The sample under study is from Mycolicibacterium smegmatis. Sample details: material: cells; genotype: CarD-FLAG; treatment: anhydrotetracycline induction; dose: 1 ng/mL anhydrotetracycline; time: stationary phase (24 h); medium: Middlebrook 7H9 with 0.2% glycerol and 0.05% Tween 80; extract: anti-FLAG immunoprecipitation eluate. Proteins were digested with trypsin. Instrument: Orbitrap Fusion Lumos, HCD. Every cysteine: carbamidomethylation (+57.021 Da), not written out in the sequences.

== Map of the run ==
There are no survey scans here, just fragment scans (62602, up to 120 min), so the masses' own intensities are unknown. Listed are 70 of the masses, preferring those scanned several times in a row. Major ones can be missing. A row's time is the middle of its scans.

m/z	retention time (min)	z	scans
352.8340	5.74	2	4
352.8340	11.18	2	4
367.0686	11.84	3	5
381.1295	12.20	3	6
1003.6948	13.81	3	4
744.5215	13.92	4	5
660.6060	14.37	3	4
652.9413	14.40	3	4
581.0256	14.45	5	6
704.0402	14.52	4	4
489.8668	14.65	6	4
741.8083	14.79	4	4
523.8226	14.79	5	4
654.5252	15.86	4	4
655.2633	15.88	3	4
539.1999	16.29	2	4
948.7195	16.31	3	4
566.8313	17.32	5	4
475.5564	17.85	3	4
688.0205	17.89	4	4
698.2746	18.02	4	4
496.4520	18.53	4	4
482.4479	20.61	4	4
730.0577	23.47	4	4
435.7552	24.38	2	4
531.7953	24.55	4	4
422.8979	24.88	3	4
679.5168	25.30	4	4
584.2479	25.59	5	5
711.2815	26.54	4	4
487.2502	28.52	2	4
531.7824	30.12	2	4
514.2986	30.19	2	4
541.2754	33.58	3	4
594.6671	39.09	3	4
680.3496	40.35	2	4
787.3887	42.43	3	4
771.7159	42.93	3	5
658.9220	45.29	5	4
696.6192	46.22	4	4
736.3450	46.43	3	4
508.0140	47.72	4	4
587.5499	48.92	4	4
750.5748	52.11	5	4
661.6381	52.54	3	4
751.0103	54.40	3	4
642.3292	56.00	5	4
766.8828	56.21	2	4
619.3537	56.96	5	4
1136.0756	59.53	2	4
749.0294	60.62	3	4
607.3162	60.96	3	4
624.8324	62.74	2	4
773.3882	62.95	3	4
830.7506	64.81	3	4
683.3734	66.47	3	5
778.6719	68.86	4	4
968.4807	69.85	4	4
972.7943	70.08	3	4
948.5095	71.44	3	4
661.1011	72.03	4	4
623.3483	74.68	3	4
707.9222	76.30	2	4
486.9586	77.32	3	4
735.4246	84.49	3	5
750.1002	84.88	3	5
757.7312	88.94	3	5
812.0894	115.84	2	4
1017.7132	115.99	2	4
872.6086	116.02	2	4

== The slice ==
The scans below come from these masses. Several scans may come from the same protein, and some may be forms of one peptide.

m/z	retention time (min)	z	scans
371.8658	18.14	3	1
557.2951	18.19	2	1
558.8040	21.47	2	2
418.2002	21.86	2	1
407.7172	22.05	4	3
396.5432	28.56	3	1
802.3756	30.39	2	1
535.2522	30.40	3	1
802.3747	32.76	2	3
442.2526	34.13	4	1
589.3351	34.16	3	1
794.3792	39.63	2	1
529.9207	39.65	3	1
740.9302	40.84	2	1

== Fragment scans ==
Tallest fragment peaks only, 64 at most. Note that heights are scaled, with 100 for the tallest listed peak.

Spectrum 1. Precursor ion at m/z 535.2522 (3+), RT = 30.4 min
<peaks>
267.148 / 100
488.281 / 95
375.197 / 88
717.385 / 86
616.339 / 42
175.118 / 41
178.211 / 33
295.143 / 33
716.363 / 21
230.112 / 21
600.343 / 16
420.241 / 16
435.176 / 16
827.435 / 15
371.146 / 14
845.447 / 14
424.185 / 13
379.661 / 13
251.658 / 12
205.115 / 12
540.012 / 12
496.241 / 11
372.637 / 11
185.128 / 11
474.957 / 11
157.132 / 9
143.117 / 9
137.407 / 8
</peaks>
Peak labels: 175.12 y1+ | 375.20 y3+ | 488.28 y4+ | 616.34 y5+ | 717.39 y6+ | 845.45 y7+ | 295.14 b2+ | 424.19 b3+ | 827.44 y7-H2O+ | 267.15 a2+ | 157.13 internal-IA-CO | 185.13 internal-IA | 230.11 internal-TQ
ID: FFESM[Oxidation]TQTQIAER, 99%
Protein: RNA polymerase sigma-F factor (MSMEG_1804, A0QTD8)

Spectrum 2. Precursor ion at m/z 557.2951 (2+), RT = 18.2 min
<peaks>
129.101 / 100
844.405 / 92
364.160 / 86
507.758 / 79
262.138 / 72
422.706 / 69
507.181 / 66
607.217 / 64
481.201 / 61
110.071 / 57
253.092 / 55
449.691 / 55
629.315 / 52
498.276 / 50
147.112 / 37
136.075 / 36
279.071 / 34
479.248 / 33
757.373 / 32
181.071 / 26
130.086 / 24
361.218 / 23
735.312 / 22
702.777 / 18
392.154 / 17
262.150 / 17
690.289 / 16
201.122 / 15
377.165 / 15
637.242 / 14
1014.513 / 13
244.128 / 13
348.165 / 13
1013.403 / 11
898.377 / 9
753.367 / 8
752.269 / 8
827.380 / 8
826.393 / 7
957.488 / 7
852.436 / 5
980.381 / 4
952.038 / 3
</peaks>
Peak labels: 262.15 y2+ | 361.22 y3+ | 498.28 y4+ | 629.32 y5+ | 757.37 y6+ | 844.41 y7+ | 422.71 y7++ | 957.49 y8+ | 479.25 y8++ | 1014.51 y9+ | 507.76 y9++ | 753.37 b7+ | 852.44 b8+ | 826.39 y7-H2O+ | 827.38 y7-NH3+ | 129.10 a2+ | 201.12 internal-IS | 110.07 imm. H
ID: VGISQMHVSR, 99%
Protein: RNA polymerase sigma-F factor (MSMEG_1804, A0QTD8)

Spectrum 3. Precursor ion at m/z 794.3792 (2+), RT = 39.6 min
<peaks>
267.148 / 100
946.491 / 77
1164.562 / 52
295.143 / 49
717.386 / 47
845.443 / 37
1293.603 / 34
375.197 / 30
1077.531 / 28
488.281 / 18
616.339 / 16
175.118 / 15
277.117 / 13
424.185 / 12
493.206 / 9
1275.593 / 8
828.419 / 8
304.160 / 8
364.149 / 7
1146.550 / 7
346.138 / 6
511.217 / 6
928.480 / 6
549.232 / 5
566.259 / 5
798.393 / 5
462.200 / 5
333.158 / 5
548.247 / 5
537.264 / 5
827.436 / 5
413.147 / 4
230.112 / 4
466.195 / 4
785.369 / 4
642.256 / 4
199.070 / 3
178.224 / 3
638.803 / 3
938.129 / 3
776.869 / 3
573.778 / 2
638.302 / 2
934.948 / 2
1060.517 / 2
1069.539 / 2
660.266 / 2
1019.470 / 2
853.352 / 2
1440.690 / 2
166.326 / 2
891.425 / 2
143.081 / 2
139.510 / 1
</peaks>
Against scan 1, this peptide measures about 15.99 Da lighter. The peaks in common include that scan's b2+, b3+, y1+, y3+, y4+, y5+, y6+ and y7+.
Peak labels: 175.12 y1+ | 304.16 y2+ | 375.20 y3+ | 488.28 y4+ | 616.34 y5+ | 717.39 y6+ | 845.44 y7+ | 946.49 y8+ | 1077.53 y9+ | 1164.56 y10+ | 1293.60 y11+ | 295.14 b2+ | 424.19 b3+ | 511.22 b4+ | 642.26 b5+ | 827.44 y7-H2O+ | 828.42 y7-NH3+ | 928.48 y8-H2O+ | 1146.55 y10-H2O+ | 573.78 y10-H2O++ | 1275.59 y11-H2O+ | 638.30 y11-H2O++ | 493.21 b4-H2O+ | 853.35 b7-H2O+ | 267.15 a2+ | 785.37 parent-H2O++ | 230.11 internal-TQ | 277.12 internal-FE | 346.14 internal-FES-H2O | 364.15 internal-FES | 462.20 internal-MTQT | 638.80 y11-H2O++ isotope
ID: FFESMTQTQIAER, 99%
Protein: RNA polymerase sigma-F factor (MSMEG_1804, A0QTD8)

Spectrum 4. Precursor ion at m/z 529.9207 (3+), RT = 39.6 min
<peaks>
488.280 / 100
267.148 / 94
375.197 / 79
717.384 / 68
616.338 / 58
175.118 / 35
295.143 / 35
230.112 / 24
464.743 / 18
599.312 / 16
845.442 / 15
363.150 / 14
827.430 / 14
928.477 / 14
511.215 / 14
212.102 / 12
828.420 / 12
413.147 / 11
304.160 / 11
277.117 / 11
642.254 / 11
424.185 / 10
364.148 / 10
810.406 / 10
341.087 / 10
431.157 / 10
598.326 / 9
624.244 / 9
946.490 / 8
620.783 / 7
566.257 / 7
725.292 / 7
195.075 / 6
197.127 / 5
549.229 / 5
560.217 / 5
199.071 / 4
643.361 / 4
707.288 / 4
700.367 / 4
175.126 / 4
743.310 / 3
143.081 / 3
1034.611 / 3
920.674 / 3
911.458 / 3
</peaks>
The same neutral mass as scan 3, in a different charge state and at about the same time. Recurring here: that scan's y1+, y2+, y3+, y4+, y5+, y6+, y7+ and y8+.
Peak labels: 175.12 y1+ | 304.16 y2+ | 375.20 y3+ | 488.28 y4+ | 616.34 y5+ | 717.38 y6+ | 845.44 y7+ | 946.49 y8+ | 295.14 b2+ | 424.19 b3+ | 511.22 b4+ | 642.25 b5+ | 743.31 b6+ | 598.33 y5-H2O+ | 599.31 y5-NH3+ | 827.43 y7-H2O+ | 828.42 y7-NH3+ | 928.48 y8-H2O+ | 464.74 y8-H2O++ | 624.24 b5-H2O+ | 725.29 b6-H2O+ | 267.15 a2+ | 212.10 internal-TQ-H2O | 230.11 internal-TQ | 277.12 internal-FE | 364.15 internal-FES
ID: FFESMTQTQIAER, 99%
Protein: RNA polymerase sigma-F factor (MSMEG_1804, A0QTD8)

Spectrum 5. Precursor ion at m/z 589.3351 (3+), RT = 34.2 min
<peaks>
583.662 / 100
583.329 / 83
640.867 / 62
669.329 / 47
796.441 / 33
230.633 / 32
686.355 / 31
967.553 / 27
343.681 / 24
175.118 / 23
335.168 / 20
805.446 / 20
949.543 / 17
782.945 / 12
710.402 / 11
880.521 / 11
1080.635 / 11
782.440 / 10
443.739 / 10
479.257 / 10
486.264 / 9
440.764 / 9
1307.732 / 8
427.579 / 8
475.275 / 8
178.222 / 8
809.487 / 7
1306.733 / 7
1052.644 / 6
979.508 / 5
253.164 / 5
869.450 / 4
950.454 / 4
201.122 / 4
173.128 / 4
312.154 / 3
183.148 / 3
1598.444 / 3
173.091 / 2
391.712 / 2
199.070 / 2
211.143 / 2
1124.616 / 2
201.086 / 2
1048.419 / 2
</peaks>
Peak labels: 175.12 y1+ | 230.63 y3++ | 686.36 y5+ | 343.68 y5++ | 443.74 y7++ | 479.26 y8++ | 640.87 y11++ | 486.26 b4+ | 809.49 b7+ | 880.52 b8+ | 440.76 b8++ | 967.55 b9+ | 1080.64 b10+ | 1306.73 b12+ | 796.44 b14++ | 669.33 y5-NH3+ | 335.17 y5-NH3++ | 391.71 y6-NH3++ | 869.45 y7-NH3+ | 710.40 y12-NH3++ | 199.07 b2-H2O+ | 312.15 b3-H2O+ | 949.54 b9-H2O+ | 475.28 b9-H2O++ | 1052.64 a10+ | 583.66 parent-NH3+++ | 173.13 internal-SL-CO | 183.15 internal-PL-CO | 201.12 internal-SL | 211.14 internal-PL | 1307.73 b12+ isotope
ID: ESLRPLLASLPERER, 99%
Protein: RNA polymerase sigma-F factor (MSMEG_1804, A0QTD8)

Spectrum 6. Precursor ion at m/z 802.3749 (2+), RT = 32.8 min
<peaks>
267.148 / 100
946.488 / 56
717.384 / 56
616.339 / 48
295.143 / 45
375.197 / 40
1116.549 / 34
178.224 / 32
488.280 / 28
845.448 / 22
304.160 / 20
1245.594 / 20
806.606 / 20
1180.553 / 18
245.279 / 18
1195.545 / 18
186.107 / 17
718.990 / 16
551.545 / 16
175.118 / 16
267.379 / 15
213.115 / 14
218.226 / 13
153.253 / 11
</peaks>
The same neutral mass as scan 1, in a different charge state, but 2 min later. The peaks in common include that scan's b2+, y1+, y3+, y4+, y5+, y6+ and y7+.
Peak labels: 175.12 y1+ | 304.16 y2+ | 375.20 y3+ | 488.28 y4+ | 616.34 y5+ | 717.38 y6+ | 845.45 y7+ | 946.49 y8+ | 1180.55 y10+ | 295.14 b2+ | 1245.59 y11-CH4SO+ | 267.15 a2+
ID: FFESM[Oxidation]TQTQIAER, 99%
Protein: RNA polymerase sigma-F factor (MSMEG_1804, A0QTD8)

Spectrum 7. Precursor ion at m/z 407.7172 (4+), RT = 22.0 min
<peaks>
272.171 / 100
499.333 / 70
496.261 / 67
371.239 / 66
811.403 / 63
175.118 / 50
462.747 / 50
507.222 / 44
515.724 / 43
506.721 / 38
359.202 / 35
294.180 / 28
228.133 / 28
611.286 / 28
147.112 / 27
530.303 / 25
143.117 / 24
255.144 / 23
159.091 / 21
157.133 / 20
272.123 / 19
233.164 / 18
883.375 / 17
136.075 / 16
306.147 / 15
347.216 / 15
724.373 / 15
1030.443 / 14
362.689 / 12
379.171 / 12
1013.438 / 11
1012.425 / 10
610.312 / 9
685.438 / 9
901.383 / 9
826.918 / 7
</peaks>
Peak labels: 175.12 y1+ | 272.17 y2+ | 371.24 y3+ | 499.33 y4+ | 685.44 y6+ | 379.17 b6++ | 1030.44 b8+ | 515.72 b8++ | 255.14 y2-NH3+ | 1012.43 b8-H2O+ | 506.72 b8-H2O++ | 159.09 imm. W | 507.22 b8-H2O++ isotope
ID: HFRDNSWSVKVPR, 99%
Protein: RNA polymerase sigma-F factor (MSMEG_1804, A0QTD8)

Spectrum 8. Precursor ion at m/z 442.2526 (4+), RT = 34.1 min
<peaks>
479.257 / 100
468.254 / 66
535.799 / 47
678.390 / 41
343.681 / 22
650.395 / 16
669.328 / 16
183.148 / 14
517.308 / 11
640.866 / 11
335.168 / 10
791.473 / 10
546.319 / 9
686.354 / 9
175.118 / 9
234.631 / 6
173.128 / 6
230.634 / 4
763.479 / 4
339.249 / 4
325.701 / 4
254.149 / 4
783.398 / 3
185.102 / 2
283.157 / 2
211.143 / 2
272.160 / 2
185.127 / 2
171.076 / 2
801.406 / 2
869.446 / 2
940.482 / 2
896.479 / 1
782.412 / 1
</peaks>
The same neutral mass as scan 5, at another charge and at about the same time. Shared peaks include scan 5's y1+, y3++, y5+, y5++, y8++ and y11++.
Peak labels: 175.12 y1+ | 230.63 y3++ | 686.35 y5+ | 343.68 y5++ | 479.26 y8++ | 535.80 y9++ | 640.87 y11++ | 517.31 y13+++ | 546.32 y14+++ | 669.33 y5-NH3+ | 335.17 y5-NH3++ | 782.41 y6-NH3+ | 869.45 y7-NH3+ | 940.48 y8-NH3+ | 468.25 b4-H2O+ | 234.63 b4-H2O++ | 283.16 b5-H2O++ | 678.39 b6-H2O+ | 791.47 b7-H2O+ | 183.15 internal-PL-CO | 185.13 internal-LA | 211.14 internal-PL | 254.15 internal-LAS-H2O | 272.16 internal-LAS
ID: ESLRPLLASLPERER, 99%
Protein: RNA polymerase sigma-F factor (MSMEG_1804, A0QTD8)

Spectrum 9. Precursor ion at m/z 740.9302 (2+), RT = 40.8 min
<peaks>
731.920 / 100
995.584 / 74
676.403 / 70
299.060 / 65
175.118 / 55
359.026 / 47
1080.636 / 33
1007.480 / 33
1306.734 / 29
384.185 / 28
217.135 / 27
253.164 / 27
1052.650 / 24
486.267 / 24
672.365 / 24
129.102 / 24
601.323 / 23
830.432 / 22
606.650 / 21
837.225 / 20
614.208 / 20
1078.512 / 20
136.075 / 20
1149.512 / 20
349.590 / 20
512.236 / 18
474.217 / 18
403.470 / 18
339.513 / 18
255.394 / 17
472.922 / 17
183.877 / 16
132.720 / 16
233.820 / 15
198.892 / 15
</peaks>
Compared with scan 5, the neutral mass is about 285.14 Da lighter. Recurring here: that scan's b4+, b10+, b12+ and y1+.
Peak labels: 175.12 y1+ | 601.32 y5+ | 672.37 y6+ | 995.58 y9+ | 676.40 y12++ | 486.27 b4+ | 1080.64 b10+ | 1306.73 b12+ | 384.19 y3-NH3+ | 731.92 parent-H2O++
ID: ESLRPLLASLPER, 99%
Protein: RNA polymerase sigma-F factor (MSMEG_1804, A0QTD8)

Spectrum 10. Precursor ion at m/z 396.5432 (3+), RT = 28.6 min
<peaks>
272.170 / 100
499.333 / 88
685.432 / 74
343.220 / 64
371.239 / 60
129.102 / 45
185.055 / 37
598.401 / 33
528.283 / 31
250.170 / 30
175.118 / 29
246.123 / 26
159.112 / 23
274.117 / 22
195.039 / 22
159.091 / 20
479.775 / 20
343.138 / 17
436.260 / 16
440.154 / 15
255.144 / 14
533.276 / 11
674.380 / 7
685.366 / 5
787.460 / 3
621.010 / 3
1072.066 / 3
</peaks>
Against scan 7, this peptide measures about 440.23 Da lighter. Recurring here: scan 7's y1+, y2+, y3+, y4+ and y6+.
Peak labels: 175.12 y1+ | 272.17 y2+ | 371.24 y3+ | 499.33 y4+ | 250.17 y4++ | 598.40 y5+ | 685.43 y6+ | 343.22 y6++ | 436.26 y7++ | 479.78 y8++ | 255.14 y2-NH3+ | 528.28 y9-NH3++ | 246.12 internal-SW-CO | 274.12 internal-SW | 159.09 imm. W
ID: DNSWSVKVPR, 99%
Protein: RNA polymerase sigma-F factor (MSMEG_1804, A0QTD8)

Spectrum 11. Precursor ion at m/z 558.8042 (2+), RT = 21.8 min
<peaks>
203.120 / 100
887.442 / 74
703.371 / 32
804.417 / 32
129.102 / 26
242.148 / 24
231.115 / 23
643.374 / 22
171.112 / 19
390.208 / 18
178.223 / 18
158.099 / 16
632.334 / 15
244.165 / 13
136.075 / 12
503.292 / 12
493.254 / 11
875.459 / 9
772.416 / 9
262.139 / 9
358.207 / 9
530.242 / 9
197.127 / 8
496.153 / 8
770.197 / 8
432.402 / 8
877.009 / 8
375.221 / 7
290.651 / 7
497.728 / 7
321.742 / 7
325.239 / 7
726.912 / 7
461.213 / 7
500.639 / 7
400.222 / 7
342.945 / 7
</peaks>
Peak labels: 390.21 y3+ | 503.29 y4+ | 632.33 y5+ | 703.37 y6+ | 804.42 y7+ | 875.46 y8+ | 171.11 b2+ | 242.15 b3+ | 493.25 y10-H2O++
ID: LGAATAELSQR, 99%
Protein: RNA polymerase sigma-F factor (MSMEG_1804, A0QTD8)
Probable second peptide in the scan: MVDETLANPK [z=2] - 231.12 b2+ | 244.17 y2+ | 358.21 y3+ | 643.37 y6+ | 772.42 y7+ | 887.44 y8+

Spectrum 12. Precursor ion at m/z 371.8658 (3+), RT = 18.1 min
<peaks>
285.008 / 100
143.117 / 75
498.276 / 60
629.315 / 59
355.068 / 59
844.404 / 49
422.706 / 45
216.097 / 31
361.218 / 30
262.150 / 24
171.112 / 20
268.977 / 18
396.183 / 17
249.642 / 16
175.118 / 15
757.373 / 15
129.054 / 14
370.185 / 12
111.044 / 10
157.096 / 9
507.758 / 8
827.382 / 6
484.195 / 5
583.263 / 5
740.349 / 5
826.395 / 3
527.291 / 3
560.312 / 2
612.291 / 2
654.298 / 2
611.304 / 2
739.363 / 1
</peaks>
Same neutral mass as scan 2, at another charge and at about the same time. Recurring here: scan 2's y2+, y3+, y4+, y5+, y6+, y7+, y7++ and y9++.
Peak labels: 175.12 y1+ | 262.15 y2+ | 361.22 y3+ | 498.28 y4+ | 249.64 y4++ | 629.32 y5+ | 757.37 y6+ | 844.40 y7+ | 422.71 y7++ | 507.76 y9++ | 157.10 b2+ | 611.30 y5-H2O+ | 612.29 y5-NH3+ | 739.36 y6-H2O+ | 740.35 y6-NH3+ | 370.19 y6-H2O++ | 826.40 y7-H2O+ | 827.38 y7-NH3+ | 143.12 internal-GI-CO | 171.11 internal-GI | 216.10 internal-SQ | 484.20 internal-SQMH
ID: VGISQMHVSR, 99%
Protein: RNA polymerase sigma-F factor (MSMEG_1804, A0QTD8)

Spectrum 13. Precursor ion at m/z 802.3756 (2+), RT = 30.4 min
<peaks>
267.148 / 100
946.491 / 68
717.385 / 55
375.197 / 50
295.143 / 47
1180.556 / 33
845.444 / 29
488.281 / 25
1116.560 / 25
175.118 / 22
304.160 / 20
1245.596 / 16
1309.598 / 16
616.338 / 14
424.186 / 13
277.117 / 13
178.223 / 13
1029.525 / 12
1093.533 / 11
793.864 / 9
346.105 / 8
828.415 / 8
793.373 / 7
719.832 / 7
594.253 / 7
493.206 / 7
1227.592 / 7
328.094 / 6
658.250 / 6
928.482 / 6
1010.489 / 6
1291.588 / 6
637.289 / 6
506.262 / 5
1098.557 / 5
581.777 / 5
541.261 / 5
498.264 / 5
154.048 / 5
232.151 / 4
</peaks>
Same precursor as scan 6, but 2 min earlier. Recurring here: that scan's y2+, y3+, y4+, y5+, y6+, y7+, y8+ and y10+.
Peak labels: 175.12 y1+ | 304.16 y2+ | 375.20 y3+ | 488.28 y4+ | 616.34 y5+ | 717.39 y6+ | 845.44 y7+ | 946.49 y8+ | 1093.53 y9+ | 1180.56 y10+ | 1309.60 y11+ | 295.14 b2+ | 424.19 b3+ | 658.25 b5+ | 828.42 y7-NH3+ | 928.48 y8-H2O+ | 1029.53 y9-CH4SO+ | 1116.56 y10-CH4SO+ | 581.78 y10-H2O++ | 1245.60 y11-CH4SO+ | 1291.59 y11-H2O+ | 719.83 y12-H2O++ | 493.21 b4-H2O+ | 594.25 b5-CH4SO+ | 267.15 a2+ | 793.37 parent-H2O++ | 793.86 parent-NH3++ | 277.12 internal-FE
ID: FFESM[Oxidation]TQTQIAER, 99%
Protein: RNA polymerase sigma-F factor (MSMEG_1804, A0QTD8)

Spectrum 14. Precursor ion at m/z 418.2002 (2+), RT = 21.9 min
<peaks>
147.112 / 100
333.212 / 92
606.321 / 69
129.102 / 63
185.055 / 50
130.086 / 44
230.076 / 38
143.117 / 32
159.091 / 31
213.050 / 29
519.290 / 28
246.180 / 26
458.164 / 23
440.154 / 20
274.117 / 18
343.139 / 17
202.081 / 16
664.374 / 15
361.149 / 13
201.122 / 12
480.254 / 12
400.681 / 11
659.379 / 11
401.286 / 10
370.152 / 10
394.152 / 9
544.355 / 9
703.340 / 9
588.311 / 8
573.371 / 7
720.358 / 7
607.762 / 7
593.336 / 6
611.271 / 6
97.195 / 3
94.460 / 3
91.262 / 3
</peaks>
Relative to scan 10, the neutral mass is about 352.22 Da lighter. Shifted by that mass: scan 10's y4+ to 147.11 (y1+ here), y5+ to 246.18 (y2+ here), y6+ to 333.21 (y3+ here).
Peak labels: 147.11 y1+ | 246.18 y2+ | 333.21 y3+ | 519.29 y4+ | 606.32 y5+ | 720.36 y6+ | 230.08 b2+ | 129.10 y1-H2O+ | 130.09 y1-NH3+ | 588.31 y5-H2O+ | 703.34 y6-NH3+ | 213.05 b2-NH3+ | 202.08 a2+ | 274.12 internal-SW | 343.14 internal-SWS-H2O | 361.15 internal-SWS | 159.09 imm. W
ID: DNSWSVK, 99%
Protein: RNA polymerase sigma-F factor (MSMEG_1804, A0QTD8)

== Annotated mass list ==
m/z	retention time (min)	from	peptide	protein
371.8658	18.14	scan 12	VGISQMHVSR	RNA polymerase sigma-F factor (A0QTD8)
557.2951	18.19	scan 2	VGISQMHVSR	RNA polymerase sigma-F factor (A0QTD8)
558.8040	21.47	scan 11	LGAATAELSQR	RNA polymerase sigma-F factor (A0QTD8)
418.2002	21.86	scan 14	DNSWSVK	RNA polymerase sigma-F factor (A0QTD8)
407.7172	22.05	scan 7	HFRDNSWSVKVPR	RNA polymerase sigma-F factor (A0QTD8)
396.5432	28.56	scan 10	DNSWSVKVPR	RNA polymerase sigma-F factor (A0QTD8)
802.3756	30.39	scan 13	FFESM[Oxidation]TQTQIAER	RNA polymerase sigma-F factor (A0QTD8)
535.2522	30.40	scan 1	FFESM[Oxidation]TQTQIAER	RNA polymerase sigma-F factor (A0QTD8)
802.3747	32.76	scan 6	FFESM[Oxidation]TQTQIAER	RNA polymerase sigma-F factor (A0QTD8)
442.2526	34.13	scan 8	ESLRPLLASLPERER	RNA polymerase sigma-F factor (A0QTD8)
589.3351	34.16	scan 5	ESLRPLLASLPERER	RNA polymerase sigma-F factor (A0QTD8)
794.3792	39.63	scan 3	FFESMTQTQIAER	RNA polymerase sigma-F factor (A0QTD8)
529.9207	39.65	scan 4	FFESMTQTQIAER	RNA polymerase sigma-F factor (A0QTD8)
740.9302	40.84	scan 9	ESLRPLLASLPER	RNA polymerase sigma-F factor (A0QTD8)

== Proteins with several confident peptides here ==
- Scans 1, 2, 3, 4, 5, 6, 7, 8, 9, 10, 11, 12, 13 and 14: 8 peptides of RNA polymerase sigma-F factor (MSMEG_1804, A0QTD8). These scans cover residues 95-107, 116-126, 193-207 and 214-236 of its 250 residues.